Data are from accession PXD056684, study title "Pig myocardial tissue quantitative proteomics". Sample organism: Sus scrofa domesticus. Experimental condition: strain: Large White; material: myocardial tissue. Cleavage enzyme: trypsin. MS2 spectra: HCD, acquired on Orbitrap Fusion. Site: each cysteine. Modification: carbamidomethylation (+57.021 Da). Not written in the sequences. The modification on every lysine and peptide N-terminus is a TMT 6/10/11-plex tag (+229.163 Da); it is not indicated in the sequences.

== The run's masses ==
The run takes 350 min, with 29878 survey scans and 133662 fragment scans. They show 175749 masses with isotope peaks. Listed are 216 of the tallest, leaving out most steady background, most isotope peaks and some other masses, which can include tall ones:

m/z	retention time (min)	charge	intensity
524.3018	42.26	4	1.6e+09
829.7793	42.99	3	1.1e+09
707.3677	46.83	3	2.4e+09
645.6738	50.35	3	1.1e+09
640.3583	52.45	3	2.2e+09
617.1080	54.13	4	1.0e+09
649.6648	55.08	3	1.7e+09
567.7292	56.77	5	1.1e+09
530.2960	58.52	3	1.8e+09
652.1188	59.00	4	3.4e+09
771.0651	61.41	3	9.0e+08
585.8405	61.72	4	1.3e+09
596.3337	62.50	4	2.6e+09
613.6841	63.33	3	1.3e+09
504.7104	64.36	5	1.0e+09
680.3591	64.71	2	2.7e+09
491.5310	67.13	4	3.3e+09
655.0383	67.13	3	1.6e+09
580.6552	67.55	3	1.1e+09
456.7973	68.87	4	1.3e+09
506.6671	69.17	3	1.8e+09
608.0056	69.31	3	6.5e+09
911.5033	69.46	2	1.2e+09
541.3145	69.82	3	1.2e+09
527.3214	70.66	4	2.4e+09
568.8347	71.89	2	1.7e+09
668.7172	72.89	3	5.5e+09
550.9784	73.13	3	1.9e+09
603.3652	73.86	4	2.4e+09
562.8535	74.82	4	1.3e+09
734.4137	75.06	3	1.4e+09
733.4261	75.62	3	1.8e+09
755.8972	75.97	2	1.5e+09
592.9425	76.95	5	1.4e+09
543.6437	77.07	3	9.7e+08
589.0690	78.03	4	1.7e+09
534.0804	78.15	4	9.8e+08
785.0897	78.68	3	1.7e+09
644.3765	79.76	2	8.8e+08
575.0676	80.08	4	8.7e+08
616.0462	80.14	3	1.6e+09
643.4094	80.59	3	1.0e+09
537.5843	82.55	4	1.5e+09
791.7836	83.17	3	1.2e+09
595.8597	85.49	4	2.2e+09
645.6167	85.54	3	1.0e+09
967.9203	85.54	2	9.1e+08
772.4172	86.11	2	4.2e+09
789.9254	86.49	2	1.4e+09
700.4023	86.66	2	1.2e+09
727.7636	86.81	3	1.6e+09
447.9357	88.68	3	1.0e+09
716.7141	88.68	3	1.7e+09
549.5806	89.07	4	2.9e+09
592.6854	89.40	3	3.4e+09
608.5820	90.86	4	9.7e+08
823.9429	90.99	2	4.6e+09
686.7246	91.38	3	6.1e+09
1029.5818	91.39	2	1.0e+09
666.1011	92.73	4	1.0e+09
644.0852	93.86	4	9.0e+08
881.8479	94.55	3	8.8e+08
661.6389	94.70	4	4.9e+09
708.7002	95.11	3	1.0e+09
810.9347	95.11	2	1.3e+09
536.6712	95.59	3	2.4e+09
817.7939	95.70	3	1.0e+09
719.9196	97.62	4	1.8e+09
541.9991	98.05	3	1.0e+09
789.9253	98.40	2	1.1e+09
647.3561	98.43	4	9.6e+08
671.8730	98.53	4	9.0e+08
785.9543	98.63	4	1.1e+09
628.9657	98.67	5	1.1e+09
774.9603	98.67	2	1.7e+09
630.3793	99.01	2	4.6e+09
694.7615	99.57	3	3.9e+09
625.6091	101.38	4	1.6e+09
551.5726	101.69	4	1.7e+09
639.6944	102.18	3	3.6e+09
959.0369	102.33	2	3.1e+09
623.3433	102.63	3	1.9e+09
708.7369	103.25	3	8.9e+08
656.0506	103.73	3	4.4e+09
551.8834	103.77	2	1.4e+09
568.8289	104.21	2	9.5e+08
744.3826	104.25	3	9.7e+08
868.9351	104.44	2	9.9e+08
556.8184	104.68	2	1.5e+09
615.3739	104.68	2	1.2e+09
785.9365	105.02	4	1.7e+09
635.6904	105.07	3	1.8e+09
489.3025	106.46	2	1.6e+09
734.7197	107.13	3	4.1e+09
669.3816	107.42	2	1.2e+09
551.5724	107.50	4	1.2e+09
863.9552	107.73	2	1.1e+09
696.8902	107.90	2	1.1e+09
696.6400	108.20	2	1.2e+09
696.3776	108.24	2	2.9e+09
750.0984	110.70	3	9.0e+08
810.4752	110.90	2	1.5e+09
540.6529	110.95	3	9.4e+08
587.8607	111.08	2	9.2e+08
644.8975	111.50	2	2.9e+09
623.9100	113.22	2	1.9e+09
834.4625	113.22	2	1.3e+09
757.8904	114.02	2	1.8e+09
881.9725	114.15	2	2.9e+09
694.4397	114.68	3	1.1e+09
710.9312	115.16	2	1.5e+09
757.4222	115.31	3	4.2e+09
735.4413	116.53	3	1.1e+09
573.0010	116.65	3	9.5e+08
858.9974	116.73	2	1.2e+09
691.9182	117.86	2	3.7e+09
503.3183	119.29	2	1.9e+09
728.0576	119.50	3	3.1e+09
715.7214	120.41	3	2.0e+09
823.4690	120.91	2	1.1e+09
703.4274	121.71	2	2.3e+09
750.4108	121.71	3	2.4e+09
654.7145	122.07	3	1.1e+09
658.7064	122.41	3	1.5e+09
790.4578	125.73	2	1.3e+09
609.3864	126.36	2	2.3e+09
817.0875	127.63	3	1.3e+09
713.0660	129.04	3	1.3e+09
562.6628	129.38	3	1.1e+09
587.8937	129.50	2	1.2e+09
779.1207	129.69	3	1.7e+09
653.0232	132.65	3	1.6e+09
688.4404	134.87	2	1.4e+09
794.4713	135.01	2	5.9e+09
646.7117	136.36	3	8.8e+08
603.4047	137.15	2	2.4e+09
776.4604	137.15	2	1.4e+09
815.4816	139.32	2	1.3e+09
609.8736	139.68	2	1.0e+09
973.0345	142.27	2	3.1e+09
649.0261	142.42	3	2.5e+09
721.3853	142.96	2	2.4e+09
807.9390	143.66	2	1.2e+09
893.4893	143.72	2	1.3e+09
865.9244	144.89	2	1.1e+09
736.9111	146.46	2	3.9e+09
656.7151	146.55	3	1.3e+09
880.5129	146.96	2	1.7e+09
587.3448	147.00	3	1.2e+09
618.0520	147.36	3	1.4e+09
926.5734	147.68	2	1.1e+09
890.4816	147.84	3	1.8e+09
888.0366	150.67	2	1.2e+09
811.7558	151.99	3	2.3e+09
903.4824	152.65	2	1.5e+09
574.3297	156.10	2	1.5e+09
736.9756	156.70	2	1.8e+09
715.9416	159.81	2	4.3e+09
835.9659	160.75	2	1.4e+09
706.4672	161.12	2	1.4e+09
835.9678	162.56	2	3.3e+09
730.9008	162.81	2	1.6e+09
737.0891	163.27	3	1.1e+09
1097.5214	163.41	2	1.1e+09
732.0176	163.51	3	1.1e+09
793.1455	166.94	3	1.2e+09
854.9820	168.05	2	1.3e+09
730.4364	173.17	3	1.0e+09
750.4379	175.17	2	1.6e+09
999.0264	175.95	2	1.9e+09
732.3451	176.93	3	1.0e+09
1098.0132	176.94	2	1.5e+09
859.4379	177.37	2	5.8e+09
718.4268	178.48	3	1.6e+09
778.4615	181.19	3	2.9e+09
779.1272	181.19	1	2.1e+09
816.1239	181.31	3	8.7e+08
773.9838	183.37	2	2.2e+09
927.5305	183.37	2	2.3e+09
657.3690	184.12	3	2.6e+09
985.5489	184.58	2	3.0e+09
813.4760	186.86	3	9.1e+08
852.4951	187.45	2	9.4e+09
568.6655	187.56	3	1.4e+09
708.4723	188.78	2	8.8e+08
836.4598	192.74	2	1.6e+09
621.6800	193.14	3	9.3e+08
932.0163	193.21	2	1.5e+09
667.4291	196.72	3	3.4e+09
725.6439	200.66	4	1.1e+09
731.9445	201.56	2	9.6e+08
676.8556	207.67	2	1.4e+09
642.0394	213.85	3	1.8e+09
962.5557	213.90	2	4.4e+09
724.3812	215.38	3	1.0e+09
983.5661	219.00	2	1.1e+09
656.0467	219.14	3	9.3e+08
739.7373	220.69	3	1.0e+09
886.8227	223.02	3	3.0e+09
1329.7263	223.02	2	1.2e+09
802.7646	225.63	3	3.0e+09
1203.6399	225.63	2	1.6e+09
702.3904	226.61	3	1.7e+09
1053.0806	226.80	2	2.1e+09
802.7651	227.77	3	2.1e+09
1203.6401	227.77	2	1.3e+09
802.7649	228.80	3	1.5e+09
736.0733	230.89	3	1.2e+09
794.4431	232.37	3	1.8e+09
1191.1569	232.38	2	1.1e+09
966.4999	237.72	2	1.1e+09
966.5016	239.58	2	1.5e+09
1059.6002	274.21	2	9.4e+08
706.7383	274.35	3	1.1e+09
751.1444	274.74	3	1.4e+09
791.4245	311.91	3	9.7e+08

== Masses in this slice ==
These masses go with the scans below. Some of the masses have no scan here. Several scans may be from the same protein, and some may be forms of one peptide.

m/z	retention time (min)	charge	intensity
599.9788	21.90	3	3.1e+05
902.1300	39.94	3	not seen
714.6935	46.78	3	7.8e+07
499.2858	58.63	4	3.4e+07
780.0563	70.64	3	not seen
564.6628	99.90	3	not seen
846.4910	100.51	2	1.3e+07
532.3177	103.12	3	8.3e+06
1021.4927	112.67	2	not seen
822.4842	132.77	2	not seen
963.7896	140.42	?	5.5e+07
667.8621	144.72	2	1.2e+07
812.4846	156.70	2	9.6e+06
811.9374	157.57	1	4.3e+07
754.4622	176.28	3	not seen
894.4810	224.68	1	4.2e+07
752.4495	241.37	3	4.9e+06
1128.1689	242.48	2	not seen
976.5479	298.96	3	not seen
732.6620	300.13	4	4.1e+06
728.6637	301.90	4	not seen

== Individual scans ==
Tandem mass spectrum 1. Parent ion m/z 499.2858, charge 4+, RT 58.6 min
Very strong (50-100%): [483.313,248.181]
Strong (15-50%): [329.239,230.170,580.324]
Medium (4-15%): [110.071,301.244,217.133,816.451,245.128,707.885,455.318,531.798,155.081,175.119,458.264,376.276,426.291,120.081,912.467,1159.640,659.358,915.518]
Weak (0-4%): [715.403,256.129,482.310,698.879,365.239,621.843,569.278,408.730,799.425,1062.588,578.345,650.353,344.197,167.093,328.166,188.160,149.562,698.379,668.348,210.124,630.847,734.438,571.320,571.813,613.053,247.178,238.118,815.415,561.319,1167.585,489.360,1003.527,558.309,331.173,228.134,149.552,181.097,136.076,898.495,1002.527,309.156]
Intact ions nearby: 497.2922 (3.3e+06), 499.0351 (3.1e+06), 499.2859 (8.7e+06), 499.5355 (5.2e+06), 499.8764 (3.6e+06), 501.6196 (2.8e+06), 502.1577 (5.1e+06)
Best match: VPGPVTGQAVRWRGER (good)
Protein: Ras-related protein Rab (A0A4X1VR77)
Identified fragments: y1 = 175.119, y3²⁺ = 181.097, whole tag = 230.170, a1 = 301.244, b1 = 329.239, b2 = 426.291, a3 = 455.318, b3 = 483.313, y12-H2O²⁺ = 698.879, y12²⁺ = 707.885

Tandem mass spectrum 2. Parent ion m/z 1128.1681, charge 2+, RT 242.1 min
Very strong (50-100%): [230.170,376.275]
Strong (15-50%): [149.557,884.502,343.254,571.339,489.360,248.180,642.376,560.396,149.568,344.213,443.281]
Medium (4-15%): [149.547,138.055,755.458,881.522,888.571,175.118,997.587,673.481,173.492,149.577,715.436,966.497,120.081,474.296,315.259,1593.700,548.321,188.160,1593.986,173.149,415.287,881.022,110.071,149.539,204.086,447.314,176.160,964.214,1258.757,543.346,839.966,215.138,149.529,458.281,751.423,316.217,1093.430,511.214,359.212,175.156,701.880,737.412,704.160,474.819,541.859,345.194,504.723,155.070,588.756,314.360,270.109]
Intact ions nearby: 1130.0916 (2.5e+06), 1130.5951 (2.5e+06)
Best match: NVQALEIELQSQLALK (firm)
Protein: Keratin, type I cytoskeletal 10 (KRT10, P13645, Homo sapiens) (or a close relative), a common contaminant
Identified fragments: whole tag = 230.170, a1 = 316.217, b1 = 344.213, y1 = 376.275, a2 = 415.287, b2 = 443.281, y2 = 489.360, a3 = 543.346, y3 = 560.396, b3 = 571.339, b4 = 642.376, y4 = 673.481, b5 = 755.458, b6 = 884.502, y6 = 888.571, b7 = 997.587, y9 = 1258.757

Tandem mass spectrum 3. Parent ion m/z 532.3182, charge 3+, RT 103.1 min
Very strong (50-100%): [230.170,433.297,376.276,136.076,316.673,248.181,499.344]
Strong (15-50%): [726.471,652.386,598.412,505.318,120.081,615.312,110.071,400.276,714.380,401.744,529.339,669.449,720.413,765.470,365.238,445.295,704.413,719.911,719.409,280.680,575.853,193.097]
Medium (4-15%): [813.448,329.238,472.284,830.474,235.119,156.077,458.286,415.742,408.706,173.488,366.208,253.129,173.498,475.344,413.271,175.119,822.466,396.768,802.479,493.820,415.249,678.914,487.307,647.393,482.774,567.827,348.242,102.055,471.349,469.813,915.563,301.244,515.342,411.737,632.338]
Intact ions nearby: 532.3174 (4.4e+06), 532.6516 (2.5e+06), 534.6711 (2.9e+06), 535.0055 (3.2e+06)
Best match: MRDVVLFEK (firm)
Protein: Plasminogen (PLG, P06867)
Identified fragments: imm E = 102.055, imm F = 120.081, whole tag = 230.170, b3²⁺ = 316.673, b4²⁺ = 366.208, y1 = 376.276, b5²⁺ = 415.742, b6²⁺ = 472.284, y2-H2O = 487.307, y2 = 505.318, b3-NH3 = 615.312, b3 = 632.338, y3 = 652.386, b4-NH3 = 714.380, y4 = 765.470, a5 = 802.479, b5-NH3 = 813.448, b5 = 830.474

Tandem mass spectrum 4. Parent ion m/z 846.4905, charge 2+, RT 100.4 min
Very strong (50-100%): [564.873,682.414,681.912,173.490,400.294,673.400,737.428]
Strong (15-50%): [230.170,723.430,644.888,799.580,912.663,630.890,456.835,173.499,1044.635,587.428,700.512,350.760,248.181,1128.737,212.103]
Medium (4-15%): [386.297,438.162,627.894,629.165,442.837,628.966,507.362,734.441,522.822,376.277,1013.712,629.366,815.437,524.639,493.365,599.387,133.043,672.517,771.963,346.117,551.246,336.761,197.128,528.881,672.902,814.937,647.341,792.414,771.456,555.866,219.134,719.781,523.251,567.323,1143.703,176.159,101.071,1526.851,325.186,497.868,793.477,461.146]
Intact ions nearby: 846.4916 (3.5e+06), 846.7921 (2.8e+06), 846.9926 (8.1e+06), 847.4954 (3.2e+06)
Best match: KIVITDCGQLS (firm)
Protein: Peptidyl-prolyl cis-trans isomerase (PPIF, F1S2E3)
Identified fragments: imm Q = 101.071, imm C(cam) = 133.043, y2 = 219.134, whole tag = 230.170, internal CGQ = 346.117, internal DCGQ = 461.146, b5²⁺ = 507.362, b6-H2O²⁺ = 555.866, b6²⁺ = 564.873, b1 = 587.428, b7²⁺ = 644.888, a2 = 672.517, b8²⁺ = 673.400, b2 = 700.512, b9²⁺ = 737.428, b3 = 799.580, b4 = 912.663, b5 = 1013.712, b6 = 1128.737

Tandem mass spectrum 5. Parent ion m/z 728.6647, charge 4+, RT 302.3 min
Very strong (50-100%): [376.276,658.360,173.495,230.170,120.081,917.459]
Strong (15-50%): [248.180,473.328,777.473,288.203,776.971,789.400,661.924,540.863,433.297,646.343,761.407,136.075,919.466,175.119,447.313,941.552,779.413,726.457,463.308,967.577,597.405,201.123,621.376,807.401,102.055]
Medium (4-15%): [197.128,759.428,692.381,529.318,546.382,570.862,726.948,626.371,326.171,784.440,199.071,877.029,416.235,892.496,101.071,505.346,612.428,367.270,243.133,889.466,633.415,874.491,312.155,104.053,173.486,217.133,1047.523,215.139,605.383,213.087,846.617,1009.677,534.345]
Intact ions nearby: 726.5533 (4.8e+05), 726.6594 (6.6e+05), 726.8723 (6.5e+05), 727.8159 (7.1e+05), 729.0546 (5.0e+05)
Best match: ADLEMQIESLTEELAYLKK (firm)
Protein: Keratin, type I cytoskeletal 10 (KRT10, P13645, Homo sapiens) (or a close relative), a common contaminant
Identified fragments: imm Q = 101.071, imm E = 102.055, imm M = 104.053, imm Y = 136.075, whole tag = 230.170, y2²⁺ = 367.270, y1 = 376.276, b2 = 416.235, y4²⁺ = 505.346, b3 = 529.318, y5²⁺ = 540.863, y6²⁺ = 597.405, b4 = 658.360, y7²⁺ = 661.924, a5 = 761.407, y9²⁺ = 776.971, y9²⁺ 13C = 777.473, b5 = 789.400, y3 = 846.617, y11²⁺ = 877.029, a6 = 889.466, b6 = 917.459, y12²⁺ = 941.552, y4 = 1009.677

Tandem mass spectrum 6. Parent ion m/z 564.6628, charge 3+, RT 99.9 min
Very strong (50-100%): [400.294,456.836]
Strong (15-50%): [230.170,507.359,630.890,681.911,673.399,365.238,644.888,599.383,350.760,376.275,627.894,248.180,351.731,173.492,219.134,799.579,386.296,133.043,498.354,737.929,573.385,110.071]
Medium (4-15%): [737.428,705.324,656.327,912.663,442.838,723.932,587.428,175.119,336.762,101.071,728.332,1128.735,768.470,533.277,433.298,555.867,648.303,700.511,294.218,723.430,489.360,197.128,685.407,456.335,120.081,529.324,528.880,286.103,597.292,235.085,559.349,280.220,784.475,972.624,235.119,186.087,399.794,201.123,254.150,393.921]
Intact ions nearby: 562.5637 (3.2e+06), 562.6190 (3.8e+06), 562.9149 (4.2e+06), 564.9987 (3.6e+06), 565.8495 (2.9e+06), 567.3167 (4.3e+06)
Same neutral mass as scan 4, at another charge and at about the same time. Recurring here: that scan's b3, b4, b5²⁺, b6, b7²⁺, b8²⁺, b9²⁺ and y2.
Best match: KIVITDCGQLS (firm)
Protein: Peptidyl-prolyl cis-trans isomerase (PPIF, F1S2E3)
Identified fragments: imm Q = 101.071, imm C(cam) = 133.043, internal GQ = 186.087, y2-H2O = 201.123, y2 = 219.134, whole tag = 230.170, b1²⁺ = 294.218, b2²⁺ = 350.760, b3²⁺ = 400.294, b4²⁺ = 456.836, b5-H2O²⁺ = 498.354, b5²⁺ = 507.359, b6-H2O²⁺ = 555.867, b1 = 587.428, b7²⁺ = 644.888, b8²⁺ = 673.399, b2 = 700.511, b9²⁺ = 737.428, b9²⁺ 13C = 737.929, b3 = 799.579, b4 = 912.663, b6 = 1128.735

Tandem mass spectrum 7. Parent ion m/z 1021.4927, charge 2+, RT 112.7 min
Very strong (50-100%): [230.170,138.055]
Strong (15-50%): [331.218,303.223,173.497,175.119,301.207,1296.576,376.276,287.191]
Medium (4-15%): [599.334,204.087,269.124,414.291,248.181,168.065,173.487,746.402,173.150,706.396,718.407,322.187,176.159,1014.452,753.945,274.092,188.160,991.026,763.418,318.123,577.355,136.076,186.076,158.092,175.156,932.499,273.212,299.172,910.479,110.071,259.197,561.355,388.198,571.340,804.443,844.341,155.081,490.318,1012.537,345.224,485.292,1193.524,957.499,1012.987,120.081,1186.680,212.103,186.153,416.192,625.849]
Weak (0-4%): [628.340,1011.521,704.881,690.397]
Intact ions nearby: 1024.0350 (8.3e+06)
Best match: TPGNFPNAGLTMNYCR (firm)
Protein: Plasminogen (PLG, P06867)
Identified fragments: imm F = 120.081, imm Y = 136.076, y1-NH3 = 158.092, y1 = 175.119, whole tag = 230.170, internal PGN = 269.124, a1 = 303.223, y2-NH3 = 318.123, b1 = 331.218, internal PGNF = 416.192, b3 = 485.292, a4 = 571.340, b4 = 599.334, a5 = 718.407, b5 = 746.402, y6 = 844.341, b7 = 957.499, parent-NH3²⁺ = 1012.987, y8 = 1014.452, y11 = 1296.576

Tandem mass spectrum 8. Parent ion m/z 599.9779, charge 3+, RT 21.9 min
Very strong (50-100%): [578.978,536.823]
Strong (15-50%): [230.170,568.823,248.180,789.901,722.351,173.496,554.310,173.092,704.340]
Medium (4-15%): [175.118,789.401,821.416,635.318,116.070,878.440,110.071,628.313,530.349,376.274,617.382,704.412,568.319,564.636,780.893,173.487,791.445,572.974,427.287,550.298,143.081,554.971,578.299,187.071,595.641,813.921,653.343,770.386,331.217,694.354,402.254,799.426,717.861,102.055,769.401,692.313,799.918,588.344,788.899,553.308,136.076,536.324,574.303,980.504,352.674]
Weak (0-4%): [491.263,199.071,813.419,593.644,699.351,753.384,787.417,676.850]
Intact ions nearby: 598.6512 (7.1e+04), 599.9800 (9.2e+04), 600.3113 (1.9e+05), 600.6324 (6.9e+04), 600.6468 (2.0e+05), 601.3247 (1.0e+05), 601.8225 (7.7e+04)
Best match: SSSSGSVGESSSKGP (firm)
Protein: Keratin, type I cytoskeletal 10 (KRT10, P13645, Homo sapiens) (or a close relative), a common contaminant
Identified fragments: imm E = 102.055, y1 = 116.070, y2 = 173.092, whole tag = 230.170, b3 = 491.263, y3 = 530.349, a4 = 550.298, b4 = 578.299, y4 = 617.382, b5 = 635.318, a6 = 694.354, b6-H2O = 704.340, y5 = 704.412, b6 = 722.351, y6 = 791.445, b13²⁺ = 813.419, b13²⁺ 13C = 813.921, b7 = 821.416, b8 = 878.440

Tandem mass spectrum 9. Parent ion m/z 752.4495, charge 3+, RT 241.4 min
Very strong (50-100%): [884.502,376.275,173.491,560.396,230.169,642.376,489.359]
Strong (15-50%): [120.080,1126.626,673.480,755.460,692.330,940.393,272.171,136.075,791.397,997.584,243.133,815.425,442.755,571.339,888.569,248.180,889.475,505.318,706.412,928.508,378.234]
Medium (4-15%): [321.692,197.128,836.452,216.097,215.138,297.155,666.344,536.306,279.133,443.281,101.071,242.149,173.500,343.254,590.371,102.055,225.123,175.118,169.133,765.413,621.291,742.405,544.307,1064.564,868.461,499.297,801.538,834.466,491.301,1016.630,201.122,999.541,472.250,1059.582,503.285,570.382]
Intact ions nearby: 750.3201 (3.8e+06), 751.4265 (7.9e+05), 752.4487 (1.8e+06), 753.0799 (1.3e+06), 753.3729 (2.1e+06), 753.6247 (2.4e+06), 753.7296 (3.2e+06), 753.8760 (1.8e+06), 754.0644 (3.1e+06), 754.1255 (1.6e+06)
Same neutral mass as scan 2, at another charge. The peaks in common include scan 2's b5, b6, b7, y1, y2, y3, y4 and y6.
Best match: NVQALEIELQSQLALK (firm)
Protein: Keratin, type I cytoskeletal 10 (KRT10, P13645, Homo sapiens) (or a close relative), a common contaminant
Identified fragments: imm Q = 101.071, imm E = 102.055, internal LE-CO = 215.138, internal QS = 216.097, internal LE-H2O = 225.123, whole tag = 230.169, internal LQ = 242.149, internal LE = 243.133, y1 = 376.275, b2 = 443.281, y2 = 489.359, y3 = 560.396, b3 = 571.339, b4 = 642.376, y4 = 673.480, b5 = 755.460, y5 = 801.538, b6 = 884.502, y6 = 888.569, b7 = 997.584, y7 = 1016.630, b8 = 1126.626

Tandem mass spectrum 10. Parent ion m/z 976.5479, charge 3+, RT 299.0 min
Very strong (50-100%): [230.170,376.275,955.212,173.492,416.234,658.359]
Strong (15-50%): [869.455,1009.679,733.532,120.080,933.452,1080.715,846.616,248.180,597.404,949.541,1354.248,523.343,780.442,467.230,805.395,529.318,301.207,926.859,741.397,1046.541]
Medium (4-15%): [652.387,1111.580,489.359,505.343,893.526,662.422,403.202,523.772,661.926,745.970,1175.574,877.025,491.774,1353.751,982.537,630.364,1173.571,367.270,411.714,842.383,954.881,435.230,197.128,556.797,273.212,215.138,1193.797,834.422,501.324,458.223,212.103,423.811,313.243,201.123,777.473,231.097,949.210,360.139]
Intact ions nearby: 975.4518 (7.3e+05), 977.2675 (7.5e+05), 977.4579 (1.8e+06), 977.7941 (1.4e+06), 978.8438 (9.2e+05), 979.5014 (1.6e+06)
Relative to scan 5, this peptide measures about 15.99 Da heavier. Recurring here: scan 5's y1, y2²⁺, y3, y4, y4²⁺, y6²⁺, y7²⁺ and y11²⁺. Shifted by that mass: scan 5's b5 to 805.395, b6 to 933.452.
Best match: ADLEM(ox)QIESLTEELAYLKK (firm)
Protein: Keratin, type I cytoskeletal 10 (KRT10, P13645, Homo sapiens) (or a close relative), a common contaminant
Identified fragments: internal LT-H2O = 197.128, internal SL = 201.123, internal LT = 215.138, whole tag = 230.170, internal TE = 231.097, a1 = 273.212, b1 = 301.207, internal TEE = 360.139, y2²⁺ = 367.270, y1 = 376.275, b2 = 416.234, y3²⁺ = 423.811, internal QIES = 458.223, a3 = 501.324, y4²⁺ = 505.343, b3 = 529.318, y6²⁺ = 597.404, a4 = 630.364, b4 = 658.359, y7²⁺ = 661.926, y7²⁺ 13C = 662.422, y2 = 733.532, b5-CH4SO = 741.397, b5 = 805.395, y3 = 846.616, b6-CH4SO = 869.455, y11²⁺ = 877.025, b6 = 933.452, parent-CH4SO³⁺ = 955.212, b7-CH4SO = 982.537, y4 = 1009.679, b7 = 1046.541, y5 = 1080.715, b8-CH4SO = 1111.580, b8 = 1175.574, y6 = 1193.797

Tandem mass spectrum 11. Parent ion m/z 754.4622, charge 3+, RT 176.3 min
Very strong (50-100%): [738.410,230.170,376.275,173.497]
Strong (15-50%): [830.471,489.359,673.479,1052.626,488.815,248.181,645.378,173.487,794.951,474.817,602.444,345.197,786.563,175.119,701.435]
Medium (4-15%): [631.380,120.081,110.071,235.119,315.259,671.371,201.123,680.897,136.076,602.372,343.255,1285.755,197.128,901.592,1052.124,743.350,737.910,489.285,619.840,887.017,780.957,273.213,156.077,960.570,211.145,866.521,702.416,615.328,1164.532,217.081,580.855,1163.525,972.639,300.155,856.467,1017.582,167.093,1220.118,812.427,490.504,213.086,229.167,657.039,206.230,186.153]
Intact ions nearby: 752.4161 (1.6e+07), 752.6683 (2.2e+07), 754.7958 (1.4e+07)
Best match: LFKEPSEADIALLK (firm)
Protein: Plasminogen (PLG, P06867)
Identified fragments: imm F = 120.081, internal SE = 217.081, whole tag = 230.170, internal ADI = 300.155, a1 = 315.259, b1 = 343.255, y1 = 376.275, b4²⁺ = 488.815, y2 = 489.359, b6²⁺ = 580.855, y3 = 602.444, b7²⁺ = 645.378, y4 = 673.479, b8²⁺ = 680.897, b9²⁺ = 738.410, y5 = 786.563, b10²⁺ = 794.951, b11²⁺ = 830.471, b12²⁺ = 887.017, y6 = 901.592, y10 = 1285.755

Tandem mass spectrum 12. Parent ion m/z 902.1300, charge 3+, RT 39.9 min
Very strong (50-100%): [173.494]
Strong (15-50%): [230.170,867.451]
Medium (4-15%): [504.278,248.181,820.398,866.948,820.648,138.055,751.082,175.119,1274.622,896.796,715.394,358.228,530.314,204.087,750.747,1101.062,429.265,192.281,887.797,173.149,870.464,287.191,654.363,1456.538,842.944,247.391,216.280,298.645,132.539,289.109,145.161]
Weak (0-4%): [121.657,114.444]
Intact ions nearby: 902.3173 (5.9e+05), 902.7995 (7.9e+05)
Best match: GAATGQQEPEKESGGSIDEVTR (good)
Protein: Methionine aminopeptidase 2 (METAP2, I3LSP1)
Identified fragments: y1 = 175.119, whole tag = 230.170, b1 = 287.191, b2 = 358.228, b3 = 429.265, y4 = 504.278, b4 = 530.314, b6 = 715.394, b12²⁺ = 842.944, y14²⁺ = 866.948, y14²⁺ 13C = 867.451, b18²⁺ = 1101.062

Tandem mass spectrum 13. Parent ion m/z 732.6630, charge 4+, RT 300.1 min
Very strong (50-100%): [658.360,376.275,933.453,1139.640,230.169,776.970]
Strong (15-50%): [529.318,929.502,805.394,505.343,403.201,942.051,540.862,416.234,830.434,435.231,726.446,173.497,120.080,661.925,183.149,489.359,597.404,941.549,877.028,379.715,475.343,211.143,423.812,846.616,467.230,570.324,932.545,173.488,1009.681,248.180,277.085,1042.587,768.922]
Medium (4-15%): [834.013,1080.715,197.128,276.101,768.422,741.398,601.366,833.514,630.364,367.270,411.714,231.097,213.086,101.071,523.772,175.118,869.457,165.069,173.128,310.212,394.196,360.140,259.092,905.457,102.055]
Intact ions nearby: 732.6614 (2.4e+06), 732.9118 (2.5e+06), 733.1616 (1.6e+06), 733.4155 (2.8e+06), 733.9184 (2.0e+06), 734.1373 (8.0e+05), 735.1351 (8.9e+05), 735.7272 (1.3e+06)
Same neutral mass as scan 10, in a different charge state. Recurring here: scan 10's y3, y3²⁺, y4, y4²⁺, y5, y6²⁺, y7²⁺ and y11²⁺.
Best match: ADLEM(ox)QIESLTEELAYLKK (firm)
Protein: Keratin, type I cytoskeletal 10 (KRT10, P13645, Homo sapiens) (or a close relative), a common contaminant
Identified fragments: imm Q = 101.071, imm E = 102.055, internal TE-H2O = 213.086, whole tag = 230.169, internal TE = 231.097, internal EE = 259.092, internal M(ox)Q = 276.101, internal EM(ox) = 277.085, internal TEE = 360.140, y2²⁺ = 367.270, y1 = 376.275, b2 = 416.234, y3²⁺ = 423.812, y4²⁺ = 505.343, b3 = 529.318, y5²⁺ = 540.862, y6²⁺ = 597.404, a4 = 630.364, b4 = 658.360, y7²⁺ = 661.925, y8²⁺ = 726.446, b5-CH4SO = 741.398, y9²⁺ = 776.970, b5 = 805.394, y10²⁺ = 833.514, y10²⁺ 13C = 834.013, y3 = 846.616, b6-CH4SO = 869.457, y11²⁺ = 877.028, a6 = 905.457, y12-H2O²⁺ = 932.545, b6 = 933.453, y12²⁺ = 941.549, y12²⁺ 13C = 942.051, y4 = 1009.681, y5 = 1080.715

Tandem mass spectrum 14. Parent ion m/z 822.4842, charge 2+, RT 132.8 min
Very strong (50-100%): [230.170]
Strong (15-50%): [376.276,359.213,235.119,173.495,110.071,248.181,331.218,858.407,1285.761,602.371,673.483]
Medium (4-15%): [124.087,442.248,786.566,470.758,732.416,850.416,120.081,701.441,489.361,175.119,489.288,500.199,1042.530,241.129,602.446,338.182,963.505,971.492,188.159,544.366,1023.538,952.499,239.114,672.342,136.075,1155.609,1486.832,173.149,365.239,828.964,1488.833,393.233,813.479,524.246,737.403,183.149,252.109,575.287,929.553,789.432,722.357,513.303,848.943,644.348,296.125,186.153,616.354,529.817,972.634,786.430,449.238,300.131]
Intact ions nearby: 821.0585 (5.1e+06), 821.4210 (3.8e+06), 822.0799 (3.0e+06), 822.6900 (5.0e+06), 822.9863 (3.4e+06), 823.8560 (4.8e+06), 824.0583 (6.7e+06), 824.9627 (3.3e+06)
Relative to scan 11, the neutral mass is about 617.41 Da lighter. The peaks in common include scan 11's y1, y2, y3, y4, y5 and y10.
Best match: EPSEADIALLK (firm)
Protein: Plasminogen (PLG, P06867)
Identified fragments: whole tag = 230.170, a1 = 331.218, b1 = 359.213, y1 = 376.276, y2 = 489.361, internal PSEAD = 500.199, y3 = 602.446, a4 = 644.348, b4 = 672.342, y4 = 673.483, y5 = 786.566, parent-H2O²⁺ = 813.479, b6 = 858.407, b7 = 971.492, y7 = 972.634, b8 = 1042.530, b9 = 1155.609, y10 = 1285.761

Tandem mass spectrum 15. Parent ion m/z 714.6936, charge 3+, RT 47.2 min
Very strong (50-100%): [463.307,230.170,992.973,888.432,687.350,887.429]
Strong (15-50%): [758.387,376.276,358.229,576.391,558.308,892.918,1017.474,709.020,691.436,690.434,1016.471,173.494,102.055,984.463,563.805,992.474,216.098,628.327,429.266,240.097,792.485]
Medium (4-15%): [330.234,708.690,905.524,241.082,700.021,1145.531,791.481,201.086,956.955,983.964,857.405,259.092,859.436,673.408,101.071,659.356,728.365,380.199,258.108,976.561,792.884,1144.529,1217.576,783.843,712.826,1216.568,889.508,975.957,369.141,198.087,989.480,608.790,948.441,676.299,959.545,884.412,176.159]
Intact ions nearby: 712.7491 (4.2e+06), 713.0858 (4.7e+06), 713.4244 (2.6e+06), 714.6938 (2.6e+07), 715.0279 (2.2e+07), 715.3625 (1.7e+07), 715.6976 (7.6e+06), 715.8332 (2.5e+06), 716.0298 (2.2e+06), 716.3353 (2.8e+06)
Best match: no confident match

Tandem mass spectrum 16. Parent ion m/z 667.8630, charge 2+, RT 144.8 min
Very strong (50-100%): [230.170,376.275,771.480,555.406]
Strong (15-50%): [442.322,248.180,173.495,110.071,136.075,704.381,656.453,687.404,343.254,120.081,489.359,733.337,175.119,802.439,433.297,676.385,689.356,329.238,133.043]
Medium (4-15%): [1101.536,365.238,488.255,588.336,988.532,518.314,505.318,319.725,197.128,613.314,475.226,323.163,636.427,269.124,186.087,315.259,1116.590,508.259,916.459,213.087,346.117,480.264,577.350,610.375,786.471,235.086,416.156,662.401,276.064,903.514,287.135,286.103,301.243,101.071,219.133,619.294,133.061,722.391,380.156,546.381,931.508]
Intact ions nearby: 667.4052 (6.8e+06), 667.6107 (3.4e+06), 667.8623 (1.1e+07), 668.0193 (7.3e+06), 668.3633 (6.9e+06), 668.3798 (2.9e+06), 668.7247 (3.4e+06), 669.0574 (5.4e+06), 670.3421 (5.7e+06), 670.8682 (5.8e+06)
Against scan 4, this peptide measures about 357.25 Da lighter. Recurring here: scan 4's y2. Shifted by that mass: that scan's b2 to 343.254 (b1 here), b3 to 442.322 (b2 here), b4 to 555.406 (b3 here), b5 to 656.453 (b4 here), b6 to 771.480 (b5 here).
Best match: IVITDCGQLS (firm)
Protein: Peptidyl-prolyl cis-trans isomerase (PPIF, F1S2E3)
Identified fragments: imm Q = 101.071, imm C(cam) = 133.043, y2 = 219.133, whole tag = 230.170, a1 = 315.259, b1 = 343.254, internal CGQ = 346.117, b2 = 442.322, b3 = 555.406, b4 = 656.453, b5 = 771.480, a6 = 903.514, b6 = 931.508, b7 = 988.532, b8 = 1116.590

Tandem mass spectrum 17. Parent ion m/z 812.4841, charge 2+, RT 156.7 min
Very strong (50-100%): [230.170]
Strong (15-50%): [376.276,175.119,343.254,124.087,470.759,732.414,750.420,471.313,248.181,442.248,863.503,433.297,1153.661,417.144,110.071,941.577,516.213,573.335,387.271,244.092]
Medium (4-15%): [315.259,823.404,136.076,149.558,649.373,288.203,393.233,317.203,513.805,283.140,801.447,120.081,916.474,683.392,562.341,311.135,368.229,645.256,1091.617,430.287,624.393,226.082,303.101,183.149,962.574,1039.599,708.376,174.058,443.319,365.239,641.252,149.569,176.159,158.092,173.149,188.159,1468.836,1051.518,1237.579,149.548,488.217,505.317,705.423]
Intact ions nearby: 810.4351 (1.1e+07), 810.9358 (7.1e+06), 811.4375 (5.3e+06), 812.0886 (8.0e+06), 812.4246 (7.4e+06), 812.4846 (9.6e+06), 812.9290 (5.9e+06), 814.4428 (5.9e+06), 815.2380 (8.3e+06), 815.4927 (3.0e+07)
Best match: LQPDGSLVISPLR (firm)
Protein: Papilin (A0A8D0TYZ0)
Identified fragments: y1-NH3 = 158.092, y1 = 175.119, whole tag = 230.170, y2 = 288.203, a1 = 315.259, b1 = 343.254, y3-NH3 = 368.229, a2 = 443.319, b2 = 471.313, b4 = 683.392, y9 = 941.577, b8 = 1039.599, y11 = 1153.661

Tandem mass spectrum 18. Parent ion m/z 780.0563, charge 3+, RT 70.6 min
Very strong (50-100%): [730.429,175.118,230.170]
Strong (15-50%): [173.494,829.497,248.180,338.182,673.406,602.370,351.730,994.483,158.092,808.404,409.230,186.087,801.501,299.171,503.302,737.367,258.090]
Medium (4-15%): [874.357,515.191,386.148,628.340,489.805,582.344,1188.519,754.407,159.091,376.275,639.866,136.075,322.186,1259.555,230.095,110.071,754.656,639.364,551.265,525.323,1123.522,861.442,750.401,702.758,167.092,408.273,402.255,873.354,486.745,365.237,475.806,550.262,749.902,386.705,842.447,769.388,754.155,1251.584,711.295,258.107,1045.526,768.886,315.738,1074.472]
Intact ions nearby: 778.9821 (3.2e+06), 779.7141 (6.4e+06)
Best match: ATTVAGVPCQEWAAQEPHR picked at isotope +1 (firm)
Protein: Plasminogen (PLG, P06867)
Identified fragments: imm H = 110.071, y1-NH3 = 158.092, imm W = 159.091, y1 = 175.118, internal PC-CO = 230.095, whole tag = 230.170, internal PC = 258.090, internal QE = 258.107, internal PCQ = 386.148, b2 = 402.255, y3 = 409.230, b3 = 503.302, internal PCQE = 515.191, b4 = 602.370, b5 = 673.406, b6 = 730.429, y6 = 737.367, a7 = 801.501, y7 = 808.404, b7 = 829.497, y8 = 994.483, y9 = 1123.522, y10 = 1251.584

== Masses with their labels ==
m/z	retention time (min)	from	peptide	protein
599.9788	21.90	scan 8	SSSSGSVGESSSKGP	KRT10 of Homo sapiens (or a close relative), a contaminant
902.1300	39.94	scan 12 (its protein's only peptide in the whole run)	GAATGQQEPEKESGGSIDEVTR	METAP2 (rests on one peptide)
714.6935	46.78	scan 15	no label	-
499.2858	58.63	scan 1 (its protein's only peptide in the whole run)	VPGPVTGQAVRWRGER	Ras-related protein Rab (A0A4X1VR77) (rests on one peptide)
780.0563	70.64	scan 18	ATTVAGVPCQEWAAQEPHR picked at isotope +1	PLG
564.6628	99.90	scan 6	KIVITDCGQLS	PPIF
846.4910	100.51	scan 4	KIVITDCGQLS	PPIF
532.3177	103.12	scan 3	MRDVVLFEK	PLG
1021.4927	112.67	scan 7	TPGNFPNAGLTMNYCR	PLG
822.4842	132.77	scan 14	EPSEADIALLK	PLG
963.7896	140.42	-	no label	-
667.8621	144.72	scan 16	IVITDCGQLS	PPIF
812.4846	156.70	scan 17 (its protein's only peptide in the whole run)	LQPDGSLVISPLR	Papilin (A0A8D0TYZ0) (rests on one peptide)
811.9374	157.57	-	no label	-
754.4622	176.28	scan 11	LFKEPSEADIALLK	PLG
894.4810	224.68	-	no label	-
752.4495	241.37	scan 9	NVQALEIELQSQLALK	KRT10 of Homo sapiens (or a close relative), a contaminant
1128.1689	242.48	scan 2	NVQALEIELQSQLALK	KRT10 of Homo sapiens (or a close relative), a contaminant
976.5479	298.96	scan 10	ADLEM(ox)QIESLTEELAYLKK	KRT10 of Homo sapiens (or a close relative), a contaminant
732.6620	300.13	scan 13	ADLEM(ox)QIESLTEELAYLKK	KRT10 of Homo sapiens (or a close relative), a contaminant
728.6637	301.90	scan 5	ADLEMQIESLTEELAYLKK	KRT10 of Homo sapiens (or a close relative), a contaminant

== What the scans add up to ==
- Scans 2, 5, 8, 9, 10 and 13: 3 peptides of Keratin, type I cytoskeletal 10 (KRT10, P13645, Homo sapiens), a common contaminant. These scans cover residues 267-285, 371-386 and 568-582 of its 584 residues.
- Scans 3, 7, 11, 14 and 18: 5 peptides of Plasminogen (PLG, P06867). These scans cover residues 88-96, 412-427, 493-511 and 656-669 of its 809 residues.
- Scans 4, 6 and 16: 2 peptides of Peptidyl-prolyl cis-trans isomerase (PPIF, F1S2E3). These scans cover residues 227-237 of its 237 residues.